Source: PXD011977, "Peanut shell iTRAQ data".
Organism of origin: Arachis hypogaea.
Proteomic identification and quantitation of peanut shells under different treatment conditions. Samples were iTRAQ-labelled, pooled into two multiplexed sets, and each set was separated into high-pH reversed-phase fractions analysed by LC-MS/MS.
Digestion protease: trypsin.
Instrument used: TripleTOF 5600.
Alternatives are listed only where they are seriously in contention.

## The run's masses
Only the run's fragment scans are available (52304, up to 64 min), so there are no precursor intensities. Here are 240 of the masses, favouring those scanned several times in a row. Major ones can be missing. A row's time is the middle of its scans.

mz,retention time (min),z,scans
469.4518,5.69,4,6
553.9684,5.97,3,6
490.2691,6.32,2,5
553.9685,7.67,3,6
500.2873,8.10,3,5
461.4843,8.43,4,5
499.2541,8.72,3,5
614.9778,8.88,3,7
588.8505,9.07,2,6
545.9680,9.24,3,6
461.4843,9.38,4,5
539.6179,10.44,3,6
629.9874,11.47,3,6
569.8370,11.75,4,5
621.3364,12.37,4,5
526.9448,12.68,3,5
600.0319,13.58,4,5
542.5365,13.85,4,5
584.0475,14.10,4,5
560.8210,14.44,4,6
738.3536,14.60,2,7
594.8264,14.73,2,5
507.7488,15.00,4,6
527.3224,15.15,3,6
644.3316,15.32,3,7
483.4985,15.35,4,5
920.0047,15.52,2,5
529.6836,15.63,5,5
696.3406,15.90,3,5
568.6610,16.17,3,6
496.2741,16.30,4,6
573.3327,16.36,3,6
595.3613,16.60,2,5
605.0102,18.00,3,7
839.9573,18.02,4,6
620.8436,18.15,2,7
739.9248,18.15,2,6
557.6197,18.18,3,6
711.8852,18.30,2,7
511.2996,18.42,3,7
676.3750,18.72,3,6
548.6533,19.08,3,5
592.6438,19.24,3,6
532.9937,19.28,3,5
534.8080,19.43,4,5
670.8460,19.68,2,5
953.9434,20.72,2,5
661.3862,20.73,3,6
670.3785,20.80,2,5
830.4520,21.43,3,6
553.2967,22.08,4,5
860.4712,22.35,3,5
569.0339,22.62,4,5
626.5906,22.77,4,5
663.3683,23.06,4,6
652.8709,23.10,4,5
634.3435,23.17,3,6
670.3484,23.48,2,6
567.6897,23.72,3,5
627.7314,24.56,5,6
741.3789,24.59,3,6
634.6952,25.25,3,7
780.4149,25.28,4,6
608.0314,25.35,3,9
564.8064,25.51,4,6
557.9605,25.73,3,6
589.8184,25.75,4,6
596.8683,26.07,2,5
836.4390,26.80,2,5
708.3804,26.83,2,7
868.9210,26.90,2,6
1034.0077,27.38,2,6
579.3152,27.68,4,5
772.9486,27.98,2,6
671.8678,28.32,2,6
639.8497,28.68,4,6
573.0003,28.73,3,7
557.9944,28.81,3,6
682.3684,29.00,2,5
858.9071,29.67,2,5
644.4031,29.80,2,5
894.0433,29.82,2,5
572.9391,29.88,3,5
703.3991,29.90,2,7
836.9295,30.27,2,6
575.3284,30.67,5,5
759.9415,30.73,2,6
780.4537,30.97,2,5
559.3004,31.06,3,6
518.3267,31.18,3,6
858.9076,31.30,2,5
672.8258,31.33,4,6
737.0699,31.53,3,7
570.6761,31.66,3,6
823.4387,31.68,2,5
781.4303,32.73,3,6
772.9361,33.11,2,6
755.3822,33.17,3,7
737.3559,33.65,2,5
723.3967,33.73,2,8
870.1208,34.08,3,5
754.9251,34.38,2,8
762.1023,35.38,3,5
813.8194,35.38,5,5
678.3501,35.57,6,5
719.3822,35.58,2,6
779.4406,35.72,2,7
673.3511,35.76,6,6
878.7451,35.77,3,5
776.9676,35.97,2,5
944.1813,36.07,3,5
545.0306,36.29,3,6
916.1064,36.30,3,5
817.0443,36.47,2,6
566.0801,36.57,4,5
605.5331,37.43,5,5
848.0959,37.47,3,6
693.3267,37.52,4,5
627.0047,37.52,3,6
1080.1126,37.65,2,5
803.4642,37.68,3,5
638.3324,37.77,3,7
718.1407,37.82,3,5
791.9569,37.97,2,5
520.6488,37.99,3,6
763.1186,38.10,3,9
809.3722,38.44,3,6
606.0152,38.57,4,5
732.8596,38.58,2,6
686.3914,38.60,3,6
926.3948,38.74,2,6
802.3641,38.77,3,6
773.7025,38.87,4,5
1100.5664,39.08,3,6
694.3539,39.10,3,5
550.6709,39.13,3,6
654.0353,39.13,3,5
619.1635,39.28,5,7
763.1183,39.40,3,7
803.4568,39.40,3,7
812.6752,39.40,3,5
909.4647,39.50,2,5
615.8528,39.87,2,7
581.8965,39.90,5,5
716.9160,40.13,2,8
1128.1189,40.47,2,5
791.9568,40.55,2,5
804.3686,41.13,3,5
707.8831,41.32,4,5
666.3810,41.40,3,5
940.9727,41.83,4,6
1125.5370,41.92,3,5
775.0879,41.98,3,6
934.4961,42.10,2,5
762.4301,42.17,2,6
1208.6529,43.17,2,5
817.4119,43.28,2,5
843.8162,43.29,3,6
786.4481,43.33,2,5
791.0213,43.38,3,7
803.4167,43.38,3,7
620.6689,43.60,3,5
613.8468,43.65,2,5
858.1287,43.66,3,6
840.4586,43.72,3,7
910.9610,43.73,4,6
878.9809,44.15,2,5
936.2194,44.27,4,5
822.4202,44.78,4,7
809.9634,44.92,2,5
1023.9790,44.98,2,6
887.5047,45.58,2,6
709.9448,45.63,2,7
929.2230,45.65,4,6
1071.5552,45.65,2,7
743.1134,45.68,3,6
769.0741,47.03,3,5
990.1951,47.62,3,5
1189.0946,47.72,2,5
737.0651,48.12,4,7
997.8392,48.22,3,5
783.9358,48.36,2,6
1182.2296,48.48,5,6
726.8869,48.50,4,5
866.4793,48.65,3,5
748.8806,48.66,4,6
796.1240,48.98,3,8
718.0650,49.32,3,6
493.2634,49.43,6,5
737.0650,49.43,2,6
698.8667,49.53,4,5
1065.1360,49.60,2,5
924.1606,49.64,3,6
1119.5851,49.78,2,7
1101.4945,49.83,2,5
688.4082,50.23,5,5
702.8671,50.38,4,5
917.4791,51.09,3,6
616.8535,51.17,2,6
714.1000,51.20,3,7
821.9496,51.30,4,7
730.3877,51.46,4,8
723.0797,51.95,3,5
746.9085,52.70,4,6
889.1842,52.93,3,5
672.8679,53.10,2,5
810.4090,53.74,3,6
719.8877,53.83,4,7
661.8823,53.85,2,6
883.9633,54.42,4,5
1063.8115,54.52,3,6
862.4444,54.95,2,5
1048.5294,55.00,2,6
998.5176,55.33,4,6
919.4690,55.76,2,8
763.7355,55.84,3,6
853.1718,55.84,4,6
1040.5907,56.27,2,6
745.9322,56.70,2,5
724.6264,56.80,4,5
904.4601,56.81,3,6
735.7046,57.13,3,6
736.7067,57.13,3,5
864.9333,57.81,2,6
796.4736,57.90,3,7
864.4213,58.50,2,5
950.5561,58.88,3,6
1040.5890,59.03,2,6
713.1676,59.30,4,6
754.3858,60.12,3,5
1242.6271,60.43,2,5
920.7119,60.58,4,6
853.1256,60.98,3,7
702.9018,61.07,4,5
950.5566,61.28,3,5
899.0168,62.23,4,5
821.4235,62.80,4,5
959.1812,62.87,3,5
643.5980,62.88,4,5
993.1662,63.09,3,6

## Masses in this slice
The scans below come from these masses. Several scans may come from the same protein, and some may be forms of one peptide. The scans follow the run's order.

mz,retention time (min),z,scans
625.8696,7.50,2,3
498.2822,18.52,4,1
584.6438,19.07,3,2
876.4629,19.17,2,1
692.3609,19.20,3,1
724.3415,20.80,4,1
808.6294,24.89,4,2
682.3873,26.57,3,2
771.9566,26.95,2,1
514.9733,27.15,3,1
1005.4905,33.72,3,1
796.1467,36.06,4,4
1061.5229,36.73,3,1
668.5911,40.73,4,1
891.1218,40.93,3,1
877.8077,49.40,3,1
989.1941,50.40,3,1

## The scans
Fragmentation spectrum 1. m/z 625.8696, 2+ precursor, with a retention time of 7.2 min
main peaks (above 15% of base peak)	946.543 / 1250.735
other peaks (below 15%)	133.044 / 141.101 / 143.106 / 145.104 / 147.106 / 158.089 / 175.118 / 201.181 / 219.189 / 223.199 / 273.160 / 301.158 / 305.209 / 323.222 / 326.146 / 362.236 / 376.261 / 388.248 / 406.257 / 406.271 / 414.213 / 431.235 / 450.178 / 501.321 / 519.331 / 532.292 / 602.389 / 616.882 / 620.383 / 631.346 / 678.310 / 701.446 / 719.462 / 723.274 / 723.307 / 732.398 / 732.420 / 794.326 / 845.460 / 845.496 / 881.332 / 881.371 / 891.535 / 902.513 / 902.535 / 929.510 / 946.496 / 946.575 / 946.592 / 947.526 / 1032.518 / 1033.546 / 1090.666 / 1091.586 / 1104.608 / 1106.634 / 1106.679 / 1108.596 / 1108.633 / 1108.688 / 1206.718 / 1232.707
Match: [+304.2054]-TITVTAQGR
Certainty: 0.90
From: a variant or close relative of Pectinesterase (Ahy_A05g025042, A0A445D7V0)
Explained peaks: y(1) (175.118) | y(4) (431.235) | y(5) (532.292) | y(6) (631.346) | y(7) (732.398) | y(8) (845.496) | b(1) (406.257) | b(3) (620.383) | b(4) (719.462) | b(6) (891.535) | y(4)-NH3 (414.213) | b(3)-H2O (602.389) | b(4)-H2O (701.446) | parent (1250.735) | cleaved tag (305.209)

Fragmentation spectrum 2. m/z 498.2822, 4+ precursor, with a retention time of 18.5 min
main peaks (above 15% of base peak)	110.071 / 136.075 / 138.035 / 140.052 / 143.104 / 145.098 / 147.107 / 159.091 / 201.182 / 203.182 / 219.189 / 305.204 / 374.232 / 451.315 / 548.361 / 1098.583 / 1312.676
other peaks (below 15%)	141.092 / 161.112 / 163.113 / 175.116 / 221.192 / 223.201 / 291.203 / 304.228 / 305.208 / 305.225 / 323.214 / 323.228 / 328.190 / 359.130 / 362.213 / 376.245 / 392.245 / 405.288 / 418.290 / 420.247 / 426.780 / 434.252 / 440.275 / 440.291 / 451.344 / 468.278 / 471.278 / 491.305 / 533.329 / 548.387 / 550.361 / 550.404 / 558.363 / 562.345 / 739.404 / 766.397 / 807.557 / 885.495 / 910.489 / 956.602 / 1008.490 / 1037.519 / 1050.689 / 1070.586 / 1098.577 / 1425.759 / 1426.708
Match: [+304.2054]-YFRPTEVDNLK[+304.2054]
Certainty: 0.99
From: GDP-mannose 4,6-dehydratase (Ahy_Scaffold1g106663, A0A444WR57)
Explained peaks: y(1) (451.315) | b(1) (468.278) | b(6) (1098.583) | b(8) (1312.676) | b(9) (1426.708) | a(1) (440.275) | a(6) (1070.586) | imm. Y (136.075) | cleaved tag (305.208)

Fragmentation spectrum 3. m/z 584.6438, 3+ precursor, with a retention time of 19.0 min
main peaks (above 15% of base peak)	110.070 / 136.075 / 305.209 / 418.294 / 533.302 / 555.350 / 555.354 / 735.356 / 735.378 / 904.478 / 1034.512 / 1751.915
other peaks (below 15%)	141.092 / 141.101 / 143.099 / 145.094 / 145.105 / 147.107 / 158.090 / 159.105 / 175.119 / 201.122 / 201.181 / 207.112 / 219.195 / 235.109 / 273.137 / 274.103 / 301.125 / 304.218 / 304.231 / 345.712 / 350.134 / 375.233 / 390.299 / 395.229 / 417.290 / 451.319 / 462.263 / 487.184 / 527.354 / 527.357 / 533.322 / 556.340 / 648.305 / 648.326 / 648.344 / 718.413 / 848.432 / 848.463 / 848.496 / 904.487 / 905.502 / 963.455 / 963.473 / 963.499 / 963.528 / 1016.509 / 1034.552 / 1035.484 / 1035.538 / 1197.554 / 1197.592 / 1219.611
Match: [+304.2054]-LHYADLSDASSLR
Certainty: 0.99
From: GDP-mannose 4,6-dehydratase (Ahy_Scaffold1g106663, A0A444WR57)
Explained peaks: y(1) (175.119) | y(3) (375.233) | y(4) (462.263) | y(5) (533.302) | y(6) (648.326) | y(7) (735.356) | y(8) (848.432) | y(9) (963.473) | y(10) (1034.512) | y(11) (1197.592) | b(1) (418.294) | b(2) (555.354) | b(3) (718.413) | b(4)++ (395.229) | b(5) (904.487) | b(8) (1219.611) | y(1)-NH3 (158.090) | y(10)-H2O (1016.509) | a(1) (390.299) | a(2) (527.357) | parent (1751.915) | internal-LS (201.122) | internal-SDA (274.103) | internal-HY (301.125) | internal-YAD (350.134) | imm. H (110.070) | imm. Y (136.075) | cleaved tag (305.209)

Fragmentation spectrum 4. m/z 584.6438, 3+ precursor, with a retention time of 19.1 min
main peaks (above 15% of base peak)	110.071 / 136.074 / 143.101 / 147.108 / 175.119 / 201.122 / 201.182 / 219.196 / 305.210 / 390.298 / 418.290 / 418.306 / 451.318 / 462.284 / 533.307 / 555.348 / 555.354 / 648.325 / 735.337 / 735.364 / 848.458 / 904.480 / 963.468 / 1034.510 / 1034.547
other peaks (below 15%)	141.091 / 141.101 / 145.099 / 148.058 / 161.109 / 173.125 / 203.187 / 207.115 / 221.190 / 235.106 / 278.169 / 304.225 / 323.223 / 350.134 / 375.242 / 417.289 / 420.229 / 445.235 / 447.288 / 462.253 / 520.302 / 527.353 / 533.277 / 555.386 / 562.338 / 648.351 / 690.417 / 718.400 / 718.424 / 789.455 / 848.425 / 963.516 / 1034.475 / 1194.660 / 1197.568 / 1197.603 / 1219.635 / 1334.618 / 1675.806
The same precursor as scan 3 and at about the same time. The peaks in common include that scan's y(1), y(3), y(5), y(6), y(7), y(9), y(10) and y(11).
Match: [+304.2054]-LHYADLSDASSLR
Certainty: 0.99
From: GDP-mannose 4,6-dehydratase (Ahy_Scaffold1g106663, A0A444WR57)
Explained peaks: y(1) (175.119) | y(3) (375.242) | y(5) (533.307) | y(6) (648.325) | y(7) (735.364) | y(8) (848.458) | y(9) (963.468) | y(10) (1034.510) | y(11) (1197.568) | y(12) (1334.618) | b(1) (418.290) | b(2) (555.354) | b(3) (718.424) | b(4) (789.455) | b(5) (904.480) | b(8) (1219.635) | y(4)-NH3 (445.235) | a(1) (390.298) | a(2) (527.353) | a(3) (690.417) | internal-LS (201.122) | internal-YA (235.106) | internal-YAD (350.134) | imm. H (110.071) | imm. Y (136.074) | cleaved tag (305.210)

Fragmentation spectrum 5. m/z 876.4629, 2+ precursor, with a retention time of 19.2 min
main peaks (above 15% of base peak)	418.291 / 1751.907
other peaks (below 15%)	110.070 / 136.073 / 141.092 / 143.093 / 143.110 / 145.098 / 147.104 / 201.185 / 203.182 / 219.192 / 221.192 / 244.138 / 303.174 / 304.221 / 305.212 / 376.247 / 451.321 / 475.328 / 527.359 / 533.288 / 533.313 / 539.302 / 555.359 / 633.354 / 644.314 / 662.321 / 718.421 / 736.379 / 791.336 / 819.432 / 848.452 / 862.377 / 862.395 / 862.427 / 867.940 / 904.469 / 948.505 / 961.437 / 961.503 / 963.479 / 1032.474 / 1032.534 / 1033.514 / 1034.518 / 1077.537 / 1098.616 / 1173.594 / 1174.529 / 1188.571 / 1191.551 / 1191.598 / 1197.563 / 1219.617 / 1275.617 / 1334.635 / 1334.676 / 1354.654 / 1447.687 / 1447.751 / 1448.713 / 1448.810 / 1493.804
The same neutral mass as scan 3, at another charge and at about the same time. Shared peaks include that scan's b(1), b(2), b(3), b(5), b(8), y(5), y(9) and y(10).
Match: [+304.2054]-LHYADLSDASSLR
Certainty: 0.99
From: GDP-mannose 4,6-dehydratase (Ahy_Scaffold1g106663, A0A444WR57)
Explained peaks: y(5) (533.313) | y(8) (848.452) | y(9) (963.479) | y(10) (1034.518) | y(11) (1197.563) | y(12) (1334.635) | b(1) (418.291) | b(2) (555.359) | b(3) (718.421) | b(5) (904.469) | b(8) (1219.617) | a(2) (527.359) | parent-NH3++ (867.940) | imm. H (110.070) | imm. Y (136.073) | cleaved tag (305.212)

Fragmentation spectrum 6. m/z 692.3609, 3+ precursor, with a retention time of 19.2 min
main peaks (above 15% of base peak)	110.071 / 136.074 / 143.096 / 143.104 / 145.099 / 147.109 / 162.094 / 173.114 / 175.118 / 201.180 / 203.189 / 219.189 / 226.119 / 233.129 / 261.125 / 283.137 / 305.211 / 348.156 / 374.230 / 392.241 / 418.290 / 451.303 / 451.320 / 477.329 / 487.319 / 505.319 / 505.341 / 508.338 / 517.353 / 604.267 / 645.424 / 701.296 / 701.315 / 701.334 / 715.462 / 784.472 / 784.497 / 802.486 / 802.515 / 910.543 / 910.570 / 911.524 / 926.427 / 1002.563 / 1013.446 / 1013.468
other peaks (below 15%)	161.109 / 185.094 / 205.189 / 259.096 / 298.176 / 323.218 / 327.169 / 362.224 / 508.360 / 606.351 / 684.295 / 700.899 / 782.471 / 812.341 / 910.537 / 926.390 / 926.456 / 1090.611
Match: [+304.2054]-SLPLSPYSPQPGQEDR
Certainty: 0.99
From: Arachin 6 (A1DZF0)
Explained peaks: y(1) (175.118) | y(5) (604.267) | y(6) (701.315) | y(8) (926.427) | y(9) (1013.468) | b(1) (392.241) | b(2) (505.319) | b(4) (715.462) | b(5) (802.486) | y(6)-NH3 (684.295) | y(7)-NH3 (812.341) | b(2)-H2O (487.319) | b(5)-H2O (784.472) | a(2) (477.329) | internal-QPG (283.137) | internal-PLS (298.176) | imm. Y (136.074) | cleaved tag (305.211)

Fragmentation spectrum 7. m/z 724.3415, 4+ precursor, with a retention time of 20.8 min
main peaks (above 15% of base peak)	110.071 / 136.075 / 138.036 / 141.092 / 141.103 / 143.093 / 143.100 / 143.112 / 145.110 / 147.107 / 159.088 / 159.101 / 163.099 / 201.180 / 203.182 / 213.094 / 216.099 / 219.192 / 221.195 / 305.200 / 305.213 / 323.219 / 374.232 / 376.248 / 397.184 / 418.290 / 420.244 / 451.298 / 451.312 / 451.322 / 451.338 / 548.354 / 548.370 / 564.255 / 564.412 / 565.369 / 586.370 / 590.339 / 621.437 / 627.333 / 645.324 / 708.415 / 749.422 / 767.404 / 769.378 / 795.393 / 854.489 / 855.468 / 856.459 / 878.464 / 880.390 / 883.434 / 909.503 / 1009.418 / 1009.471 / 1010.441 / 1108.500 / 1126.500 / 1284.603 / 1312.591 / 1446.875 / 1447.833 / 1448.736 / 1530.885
Match: [+304.2054]-AMEEDELGSTMEEGGVASSDNK[+304.2054]
Certainty: 0.60
From: Uncharacterized protein (Ahy_B08g089087, A0A444XWS3), if the peptide is right
Explained peaks: y(1) (451.322) | y(2) (565.369) | b(1) (376.248) | b(5) (880.390) | y(4)-H2O (749.422) | cleaved tag (305.213)

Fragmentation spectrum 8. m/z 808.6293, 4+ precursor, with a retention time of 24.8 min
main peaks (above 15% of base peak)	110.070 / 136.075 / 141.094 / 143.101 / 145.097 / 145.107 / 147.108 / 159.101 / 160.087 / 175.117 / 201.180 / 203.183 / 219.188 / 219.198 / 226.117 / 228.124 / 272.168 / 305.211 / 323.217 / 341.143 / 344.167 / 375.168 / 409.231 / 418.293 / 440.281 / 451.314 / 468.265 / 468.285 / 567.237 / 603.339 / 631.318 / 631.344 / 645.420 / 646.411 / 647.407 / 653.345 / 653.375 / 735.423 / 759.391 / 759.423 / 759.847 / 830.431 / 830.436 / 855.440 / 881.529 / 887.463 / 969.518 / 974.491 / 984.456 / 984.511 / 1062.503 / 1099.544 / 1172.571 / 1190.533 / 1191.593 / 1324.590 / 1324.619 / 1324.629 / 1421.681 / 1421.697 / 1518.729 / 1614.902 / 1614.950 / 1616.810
Match: [+304.2054]-YYQAGSSEMFGSTPPPQDETTPFHPR
Certainty: 0.99
From: GDP-mannose 4,6-dehydratase (Ahy_Scaffold1g106663, A0A444WR57)
Explained peaks: y(1) (175.117) | y(2) (272.168) | y(3) (409.231) | y(5) (653.345) | y(7) (855.440) | y(11) (1324.629) | y(12) (1421.681) | y(13) (1518.729) | b(1) (468.285) | b(2) (631.344) | b(3) (759.391) | b(4) (830.436) | b(5) (887.463) | b(6) (974.491) | b(8)-H2O (1172.571) | a(1) (440.281) | a(2) (603.339) | internal-PQD (341.143) | internal-PPQDE (567.237) | imm. H (110.070) | imm. Y (136.075) | cleaved tag (305.211)

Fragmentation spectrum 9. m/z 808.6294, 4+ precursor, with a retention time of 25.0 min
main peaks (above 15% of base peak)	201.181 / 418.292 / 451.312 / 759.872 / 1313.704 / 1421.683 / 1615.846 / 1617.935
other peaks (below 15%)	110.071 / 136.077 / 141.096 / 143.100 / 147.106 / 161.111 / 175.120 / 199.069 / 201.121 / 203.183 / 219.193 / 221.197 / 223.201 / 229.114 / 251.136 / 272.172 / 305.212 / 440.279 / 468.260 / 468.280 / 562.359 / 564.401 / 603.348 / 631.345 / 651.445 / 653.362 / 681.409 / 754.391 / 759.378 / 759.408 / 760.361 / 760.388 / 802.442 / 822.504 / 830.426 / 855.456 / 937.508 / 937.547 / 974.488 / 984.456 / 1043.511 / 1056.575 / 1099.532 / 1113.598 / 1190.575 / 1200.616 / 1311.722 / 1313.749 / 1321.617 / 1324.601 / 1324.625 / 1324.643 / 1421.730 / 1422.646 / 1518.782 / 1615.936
The same precursor as scan 8 and at about the same time. Shared peaks include that scan's b(3), b(4), b(6), y(1), y(2), y(7), y(11) and y(12).
Match: [+304.2054]-YYQAGSSEMFGSTPPPQDETTPFHPR
Certainty: 0.99
From: GDP-mannose 4,6-dehydratase (Ahy_Scaffold1g106663, A0A444WR57)
Explained peaks: y(1) (175.120) | y(2) (272.172) | y(5) (653.362) | y(6) (754.391) | y(7) (855.456) | y(9) (1099.532) | y(11) (1324.625) | y(12) (1421.683) | y(13)++ (759.872) | b(1) (468.280) | b(2) (631.345) | b(3) (759.408) | b(4) (830.426) | b(6) (974.488) | b(8) (1190.575) | b(9) (1321.617) | b(7)-H2O (1043.511) | a(1) (440.279) | a(2) (603.348) | a(4) (802.442) | imm. H (110.071) | imm. Y (136.077)

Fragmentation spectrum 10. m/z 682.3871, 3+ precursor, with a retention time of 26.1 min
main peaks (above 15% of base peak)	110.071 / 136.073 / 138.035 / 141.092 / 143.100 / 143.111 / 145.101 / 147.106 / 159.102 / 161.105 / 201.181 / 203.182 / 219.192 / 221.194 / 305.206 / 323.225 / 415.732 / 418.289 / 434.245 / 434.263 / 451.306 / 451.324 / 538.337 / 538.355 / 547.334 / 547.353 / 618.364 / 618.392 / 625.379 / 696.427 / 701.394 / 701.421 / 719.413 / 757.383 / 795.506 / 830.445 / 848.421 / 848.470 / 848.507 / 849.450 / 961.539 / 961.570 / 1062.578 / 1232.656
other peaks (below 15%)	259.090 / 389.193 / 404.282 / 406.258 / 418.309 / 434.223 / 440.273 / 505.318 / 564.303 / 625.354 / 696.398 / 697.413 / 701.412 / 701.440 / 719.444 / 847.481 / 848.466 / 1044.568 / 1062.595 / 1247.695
Match: [+304.2054]-EIATEITTSVASSK[+304.2054]
Certainty: 0.99
From: Alpha-mannosidase (Ahy_A08g041172, A0A445C1T6)
Explained peaks: y(1) (451.324) | y(2) (538.355) | y(3) (625.379) | y(4) (696.427) | b(1) (434.263) | b(2) (547.334) | b(4) (719.413) | b(5) (848.466) | b(6) (961.539) | b(7) (1062.595) | b(4)-H2O (701.412) | b(5)-H2O (830.445) | b(7)-H2O (1044.568) | b(9)-H2O (1232.656) | a(1) (406.258)

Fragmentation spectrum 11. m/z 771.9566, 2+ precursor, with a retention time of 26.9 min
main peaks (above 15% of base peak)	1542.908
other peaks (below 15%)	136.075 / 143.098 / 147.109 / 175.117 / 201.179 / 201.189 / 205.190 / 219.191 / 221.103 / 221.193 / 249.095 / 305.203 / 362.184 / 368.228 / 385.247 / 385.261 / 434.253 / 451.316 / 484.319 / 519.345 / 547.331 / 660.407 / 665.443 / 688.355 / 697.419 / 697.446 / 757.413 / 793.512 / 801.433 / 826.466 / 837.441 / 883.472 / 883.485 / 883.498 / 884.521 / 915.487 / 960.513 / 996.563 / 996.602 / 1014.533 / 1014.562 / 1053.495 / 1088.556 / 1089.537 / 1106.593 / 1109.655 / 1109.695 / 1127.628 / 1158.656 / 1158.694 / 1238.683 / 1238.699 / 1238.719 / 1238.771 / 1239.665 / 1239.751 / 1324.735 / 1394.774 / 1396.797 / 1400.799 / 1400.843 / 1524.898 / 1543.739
Match: [+304.2054]-EILGENVVPLR
Certainty: 0.99
From: Arf-GAP domain-containing protein (Ahy_A05g023106, A0A445D2X9)
Explained peaks: y(1) (175.117) | y(3) (385.261) | y(4) (484.319) | y(6) (697.446) | y(7) (826.466) | y(8) (883.498) | y(9) (996.602) | y(10) (1109.655) | b(1) (434.253) | b(2) (547.331) | b(3) (660.407) | b(6) (960.513) | b(8) (1158.656) | y(3)-NH3 (368.228) | b(9)-NH3 (1238.699) | a(2) (519.345) | parent (1542.908)

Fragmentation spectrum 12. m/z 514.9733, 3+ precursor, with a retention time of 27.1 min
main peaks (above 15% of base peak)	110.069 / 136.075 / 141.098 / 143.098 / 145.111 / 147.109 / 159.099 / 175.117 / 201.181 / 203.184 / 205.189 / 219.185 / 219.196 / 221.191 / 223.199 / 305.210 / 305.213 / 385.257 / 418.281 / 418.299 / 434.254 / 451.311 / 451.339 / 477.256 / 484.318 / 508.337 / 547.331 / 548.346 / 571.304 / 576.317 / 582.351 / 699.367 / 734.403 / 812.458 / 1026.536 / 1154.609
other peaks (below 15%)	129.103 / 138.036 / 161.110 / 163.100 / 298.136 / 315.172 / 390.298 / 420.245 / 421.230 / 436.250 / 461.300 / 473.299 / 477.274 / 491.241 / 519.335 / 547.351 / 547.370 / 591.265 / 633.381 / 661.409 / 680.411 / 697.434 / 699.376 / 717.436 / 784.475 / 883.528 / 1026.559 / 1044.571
The same neutral mass as scan 11, in a different charge state and at about the same time. Shared peaks include that scan's b(1), b(2), y(1), y(3), y(4) and y(6).
Match: [+304.2054]-EILGENVVPLR
Certainty: 0.99
From: Arf-GAP domain-containing protein (Ahy_A05g023106, A0A445D2X9)
Explained peaks: y(1) (175.117) | y(3) (385.257) | y(4) (484.318) | y(6) (697.434) | b(1) (434.254) | b(2) (547.331) | b(4) (717.436) | y(6)-NH3 (680.411) | a(2) (519.335) | cleaved tag (305.210)

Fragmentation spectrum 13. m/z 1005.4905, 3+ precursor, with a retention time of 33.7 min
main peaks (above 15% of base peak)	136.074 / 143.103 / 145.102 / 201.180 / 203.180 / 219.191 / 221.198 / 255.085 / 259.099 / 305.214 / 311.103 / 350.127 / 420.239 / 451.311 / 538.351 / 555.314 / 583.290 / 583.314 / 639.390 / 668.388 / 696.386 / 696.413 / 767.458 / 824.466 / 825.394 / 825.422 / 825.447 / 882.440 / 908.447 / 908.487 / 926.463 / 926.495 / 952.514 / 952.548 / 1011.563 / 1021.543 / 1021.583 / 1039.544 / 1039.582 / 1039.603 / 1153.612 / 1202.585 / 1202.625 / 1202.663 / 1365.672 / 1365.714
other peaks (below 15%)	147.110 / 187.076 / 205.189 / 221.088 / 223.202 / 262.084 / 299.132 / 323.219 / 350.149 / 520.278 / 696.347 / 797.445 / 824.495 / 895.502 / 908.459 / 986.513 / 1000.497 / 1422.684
Match: [+304.2054]-DYLETLYYGEYM[+15.9949]NSGAGAGTSK[+304.2054]
Certainty: 0.99
From: Pectinesterase (Ahy_A05g025042, A0A445D7V0)
Explained peaks: y(1) (451.311) | y(2) (538.351) | y(3) (639.390) | y(4) (696.413) | y(5) (767.458) | y(6) (824.466) | y(7) (895.502) | y(8) (952.548) | y(9) (1039.582) | y(9)++ (520.278) | y(10) (1153.612) | y(14)++ (825.394) | b(1) (420.239) | b(2) (583.314) | b(3) (696.386) | b(4) (825.422) | b(5) (926.463) | b(6) (1039.544) | b(7) (1202.625) | b(8) (1365.672) | b(9) (1422.684) | b(5)-H2O (908.459) | b(6)-H2O (1021.543) | a(2) (555.314) | a(3) (668.388) | a(6) (1011.563) | internal-YG (221.088) | internal-NSG (259.099) | internal-M[+15.9949]N (262.084) | internal-YM[+15.9949] (311.103) | imm. Y (136.074)

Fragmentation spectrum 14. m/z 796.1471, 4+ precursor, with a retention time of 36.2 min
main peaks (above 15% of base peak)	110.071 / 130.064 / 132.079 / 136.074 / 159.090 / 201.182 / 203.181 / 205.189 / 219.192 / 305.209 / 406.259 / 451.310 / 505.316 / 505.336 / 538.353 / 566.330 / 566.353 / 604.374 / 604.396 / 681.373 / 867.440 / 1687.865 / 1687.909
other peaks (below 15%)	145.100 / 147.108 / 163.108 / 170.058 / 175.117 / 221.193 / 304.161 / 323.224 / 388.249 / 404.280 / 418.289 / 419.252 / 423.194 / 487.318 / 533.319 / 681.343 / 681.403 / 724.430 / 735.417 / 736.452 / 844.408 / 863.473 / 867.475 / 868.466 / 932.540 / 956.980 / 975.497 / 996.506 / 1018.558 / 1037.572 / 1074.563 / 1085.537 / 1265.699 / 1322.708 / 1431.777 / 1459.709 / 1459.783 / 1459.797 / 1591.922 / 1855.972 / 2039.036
Match: [+304.2054]-TVVMQSSIDGHIDPAGWSEWDDK[+304.2054]
Certainty: 0.99
From: Pectinesterase (Ahy_A05g025042, A0A445D7V0)
Explained peaks: y(1) (451.310) | y(2) (566.353) | y(3) (681.373) | y(4) (867.440) | y(5) (996.506) | b(1) (406.259) | b(2) (505.336) | b(3) (604.396) | b(7) (1037.572) | b(10) (1322.708) | b(13) (1687.865) | b(15) (1855.972) | b(16)++ (956.980) | b(2)-H2O (487.318) | imm. H (110.071) | imm. W (159.090)

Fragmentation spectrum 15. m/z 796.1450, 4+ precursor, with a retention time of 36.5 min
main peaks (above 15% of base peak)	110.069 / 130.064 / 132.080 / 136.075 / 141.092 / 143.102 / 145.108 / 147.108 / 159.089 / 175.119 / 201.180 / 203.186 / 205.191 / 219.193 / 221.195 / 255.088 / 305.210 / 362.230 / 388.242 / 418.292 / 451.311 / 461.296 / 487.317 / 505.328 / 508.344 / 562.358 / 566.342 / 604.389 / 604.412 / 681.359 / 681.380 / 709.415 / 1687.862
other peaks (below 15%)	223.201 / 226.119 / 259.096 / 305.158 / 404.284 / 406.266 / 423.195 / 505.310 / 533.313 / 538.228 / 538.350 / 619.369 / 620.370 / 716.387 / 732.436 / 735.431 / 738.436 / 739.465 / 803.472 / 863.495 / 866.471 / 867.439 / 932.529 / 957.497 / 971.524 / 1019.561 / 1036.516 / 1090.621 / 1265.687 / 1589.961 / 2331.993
Same precursor as scan 14 and at about the same time. Shared peaks include scan 14's b(1), b(2), b(3), b(13), y(1), y(2), y(3) and y(4).
Match: [+304.2054]-TVVMQSSIDGHIDPAGWSEWDDK[+304.2054]
Certainty: 0.99
From: Pectinesterase (Ahy_A05g025042, A0A445D7V0)
Explained peaks: y(1) (451.311) | y(2) (566.342) | y(3) (681.380) | y(4) (867.439) | b(1) (406.266) | b(2) (505.328) | b(3) (604.389) | b(4) (735.431) | b(5) (863.495) | b(9) (1265.687) | b(13) (1687.862) | b(2)-H2O (487.317) | b(6)-H2O (932.529) | b(7)-H2O (1019.561) | internal-PAG (226.119) | internal-IDGH (423.195) | imm. H (110.069) | imm. W (159.089) | cleaved tag (305.210)

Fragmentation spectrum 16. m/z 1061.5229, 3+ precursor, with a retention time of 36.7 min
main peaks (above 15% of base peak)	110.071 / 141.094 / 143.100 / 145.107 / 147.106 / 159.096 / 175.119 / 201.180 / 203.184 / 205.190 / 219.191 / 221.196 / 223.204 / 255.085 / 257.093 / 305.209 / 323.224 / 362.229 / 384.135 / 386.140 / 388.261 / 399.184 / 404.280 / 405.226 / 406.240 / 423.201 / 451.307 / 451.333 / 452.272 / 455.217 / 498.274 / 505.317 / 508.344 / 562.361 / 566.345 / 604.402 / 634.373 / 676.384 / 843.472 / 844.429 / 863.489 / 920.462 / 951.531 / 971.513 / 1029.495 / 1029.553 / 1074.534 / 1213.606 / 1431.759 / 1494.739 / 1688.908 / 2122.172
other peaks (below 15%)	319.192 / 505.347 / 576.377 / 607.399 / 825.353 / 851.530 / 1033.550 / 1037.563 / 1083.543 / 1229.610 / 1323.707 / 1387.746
Match: [+304.2054]-TVVMQSSIDGHIDPAGWSEWDDK[+304.2054] selected as M+1
Certainty: 0.35
From: Pectinesterase (Ahy_A05g025042, A0A445D7V0), if the peptide is right
Explained peaks: y(2) (566.345) | y(6) (1083.543) | y(10) (1494.739) | b(3) (604.402) | b(5) (863.489) | b(7) (1037.563) | b(13)++ (844.429) | imm. H (110.071)

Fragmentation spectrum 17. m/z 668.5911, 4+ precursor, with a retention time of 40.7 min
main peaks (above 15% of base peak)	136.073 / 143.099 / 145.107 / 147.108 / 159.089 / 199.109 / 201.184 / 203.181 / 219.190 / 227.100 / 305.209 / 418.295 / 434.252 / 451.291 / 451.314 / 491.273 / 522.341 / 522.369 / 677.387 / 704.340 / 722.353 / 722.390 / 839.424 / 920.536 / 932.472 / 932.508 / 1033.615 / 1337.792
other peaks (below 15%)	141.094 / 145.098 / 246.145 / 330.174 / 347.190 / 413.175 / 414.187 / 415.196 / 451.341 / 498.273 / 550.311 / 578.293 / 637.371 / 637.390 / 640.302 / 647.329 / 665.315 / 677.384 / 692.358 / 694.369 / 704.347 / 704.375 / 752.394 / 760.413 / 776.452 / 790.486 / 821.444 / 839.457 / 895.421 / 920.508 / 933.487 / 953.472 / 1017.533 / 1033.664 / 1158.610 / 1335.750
Match: [+304.2054]-EGSSGPLPEWLNFNSDDAK[+304.2054]
Certainty: 0.99
From: signal peptidase I (Ahy_A03g014392, A0A445DXM4)
Explained peaks: y(1) (451.314) | y(3) (637.390) | y(4) (752.394) | y(5) (839.457) | y(6) (953.472) | b(1) (434.252) | b(2) (491.273) | b(3) (578.293) | b(5) (722.353) | b(7) (932.508) | b(9) (1158.610) | y(5)-H2O (821.444) | b(4)-H2O (647.329) | b(5)-H2O (704.347) | a(3) (550.311) | internal-PEW (413.175) | internal-PEWLN (640.302) | imm. W (159.089) | cleaved tag (305.209)

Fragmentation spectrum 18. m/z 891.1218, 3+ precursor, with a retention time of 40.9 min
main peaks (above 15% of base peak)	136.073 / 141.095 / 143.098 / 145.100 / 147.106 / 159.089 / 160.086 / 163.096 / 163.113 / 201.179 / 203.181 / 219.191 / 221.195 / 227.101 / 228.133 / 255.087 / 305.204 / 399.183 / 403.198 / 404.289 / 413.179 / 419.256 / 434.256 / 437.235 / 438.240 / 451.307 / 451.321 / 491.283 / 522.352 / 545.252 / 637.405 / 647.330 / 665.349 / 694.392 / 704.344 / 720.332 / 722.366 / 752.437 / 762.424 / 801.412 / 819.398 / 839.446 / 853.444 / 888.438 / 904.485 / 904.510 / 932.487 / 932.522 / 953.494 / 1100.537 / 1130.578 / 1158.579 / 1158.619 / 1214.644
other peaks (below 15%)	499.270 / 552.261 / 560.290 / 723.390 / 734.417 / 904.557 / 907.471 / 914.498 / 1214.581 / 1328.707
Same neutral mass as scan 17, in a different charge state and at about the same time. Shared peaks include scan 17's b(1), b(2), b(5), b(7), y(1), y(5) and y(6).
Match: [+304.2054]-EGSSGPLPEWLNFNSDDAK[+304.2054]
Certainty: 0.99
From: signal peptidase I (Ahy_A03g014392, A0A445DXM4)
Explained peaks: y(1) (451.321) | y(2) (522.352) | y(5) (839.446) | y(6) (953.494) | y(7) (1100.537) | y(8) (1214.581) | b(1) (434.256) | b(2) (491.283) | b(4) (665.349) | b(5) (722.366) | b(7) (932.487) | b(9) (1158.579) | b(3)-H2O (560.290) | b(4)-H2O (647.330) | b(5)-H2O (704.344) | b(6)-H2O (801.412) | b(7)-H2O (914.498) | a(7) (904.510) | imm. W (159.089)

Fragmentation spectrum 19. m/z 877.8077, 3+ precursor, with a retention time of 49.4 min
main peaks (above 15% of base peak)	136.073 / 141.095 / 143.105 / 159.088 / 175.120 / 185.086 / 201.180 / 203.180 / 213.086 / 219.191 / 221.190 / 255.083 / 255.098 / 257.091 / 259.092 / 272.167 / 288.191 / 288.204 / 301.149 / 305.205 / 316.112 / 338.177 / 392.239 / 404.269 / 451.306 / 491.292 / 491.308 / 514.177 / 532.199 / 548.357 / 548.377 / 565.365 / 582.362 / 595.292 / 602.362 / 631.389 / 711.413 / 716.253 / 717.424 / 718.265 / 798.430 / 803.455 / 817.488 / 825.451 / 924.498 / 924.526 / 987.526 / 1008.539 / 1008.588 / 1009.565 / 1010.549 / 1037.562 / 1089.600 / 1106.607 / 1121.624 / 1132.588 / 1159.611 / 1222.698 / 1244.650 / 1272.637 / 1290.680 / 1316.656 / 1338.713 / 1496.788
Match: [+304.2054]-VSPSQTTTTTTTLPLTFFDIR
Certainty: 0.90
From: Uncharacterized protein (Ahy_B10g105706, A0A444X8N2)
Explained peaks: y(1) (175.120) | y(2) (288.204) | y(6) (798.430) | y(8) (1008.539) | y(9) (1121.624) | y(10) (1222.698) | b(2) (491.308) | b(5) (803.455) | b(8) (1106.607) | b(7)-H2O (987.526) | b(10)-H2O (1290.680)

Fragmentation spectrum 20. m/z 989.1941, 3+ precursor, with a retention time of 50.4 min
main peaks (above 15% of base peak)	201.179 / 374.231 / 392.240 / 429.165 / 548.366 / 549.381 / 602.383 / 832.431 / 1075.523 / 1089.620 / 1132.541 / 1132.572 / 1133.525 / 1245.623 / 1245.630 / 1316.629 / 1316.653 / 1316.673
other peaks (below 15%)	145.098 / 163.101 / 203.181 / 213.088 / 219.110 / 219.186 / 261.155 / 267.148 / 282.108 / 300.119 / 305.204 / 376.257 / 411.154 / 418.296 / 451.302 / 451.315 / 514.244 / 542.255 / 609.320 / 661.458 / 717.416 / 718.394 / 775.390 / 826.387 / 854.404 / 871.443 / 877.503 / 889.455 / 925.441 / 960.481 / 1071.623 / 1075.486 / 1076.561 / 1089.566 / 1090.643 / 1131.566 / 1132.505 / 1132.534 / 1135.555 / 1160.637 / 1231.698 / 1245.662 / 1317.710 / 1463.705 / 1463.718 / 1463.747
Match: no confident match

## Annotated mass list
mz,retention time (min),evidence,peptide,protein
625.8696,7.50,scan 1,[+304.2054]-TITVTAQGR,a variant or close relative of Pectinesterase (A0A445D7V0)
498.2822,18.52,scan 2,[+304.2054]-YFRPTEVDNLK[+304.2054],"GDP-mannose 4,6-dehydratase (A0A444WR57)"
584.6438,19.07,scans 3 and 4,[+304.2054]-LHYADLSDASSLR,"GDP-mannose 4,6-dehydratase (A0A444WR57)"
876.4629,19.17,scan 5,[+304.2054]-LHYADLSDASSLR,"GDP-mannose 4,6-dehydratase (A0A444WR57)"
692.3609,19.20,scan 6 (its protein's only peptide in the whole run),[+304.2054]-SLPLSPYSPQPGQEDR,Arachin 6 (A1DZF0) (rests on one peptide)
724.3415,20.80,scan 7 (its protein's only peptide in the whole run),[+304.2054]-AMEEDELGSTMEEGGVASSDNK[+304.2054] (uncertain),"Uncharacterized protein (A0A444XWS3), if the peptide is right (rests on one peptide)"
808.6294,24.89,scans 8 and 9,[+304.2054]-YYQAGSSEMFGSTPPPQDETTPFHPR,"GDP-mannose 4,6-dehydratase (A0A444WR57)"
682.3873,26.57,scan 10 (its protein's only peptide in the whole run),[+304.2054]-EIATEITTSVASSK[+304.2054],Alpha-mannosidase (A0A445C1T6) (rests on one peptide)
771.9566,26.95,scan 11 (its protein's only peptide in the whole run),[+304.2054]-EILGENVVPLR,Arf-GAP domain-containing protein (A0A445D2X9) (rests on one peptide)
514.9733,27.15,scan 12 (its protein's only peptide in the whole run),[+304.2054]-EILGENVVPLR,Arf-GAP domain-containing protein (A0A445D2X9) (rests on one peptide)
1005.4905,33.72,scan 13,[+304.2054]-DYLETLYYGEYM[+15.9949]NSGAGAGTSK[+304.2054],Pectinesterase (A0A445D7V0)
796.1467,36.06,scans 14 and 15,[+304.2054]-TVVMQSSIDGHIDPAGWSEWDDK[+304.2054],Pectinesterase (A0A445D7V0)
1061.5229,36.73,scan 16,[+304.2054]-TVVMQSSIDGHIDPAGWSEWDDK[+304.2054] selected as M+1 (only a guess),"Pectinesterase (A0A445D7V0), if the peptide is right"
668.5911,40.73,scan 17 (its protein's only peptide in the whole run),[+304.2054]-EGSSGPLPEWLNFNSDDAK[+304.2054],signal peptidase I (A0A445DXM4) (rests on one peptide)
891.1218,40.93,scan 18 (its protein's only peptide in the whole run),[+304.2054]-EGSSGPLPEWLNFNSDDAK[+304.2054],signal peptidase I (A0A445DXM4) (rests on one peptide)
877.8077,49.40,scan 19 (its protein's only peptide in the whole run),[+304.2054]-VSPSQTTTTTTTLPLTFFDIR,Uncharacterized protein (A0A444X8N2) (rests on one peptide)
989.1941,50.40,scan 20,no label,-

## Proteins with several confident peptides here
- Scans 1, 13, 14 and 15: 3 peptides of Pectinesterase (Ahy_A05g025042, A0A445D7V0) or of its close relatives. Scan 16 may belong here too.
- Scans 2, 3, 4, 5, 8 and 9: 3 peptides of GDP-mannose 4,6-dehydratase (Ahy_Scaffold1g106663, A0A444WR57). These scans cover residues 79-91, 150-175 and 305-315 of its 366 residues.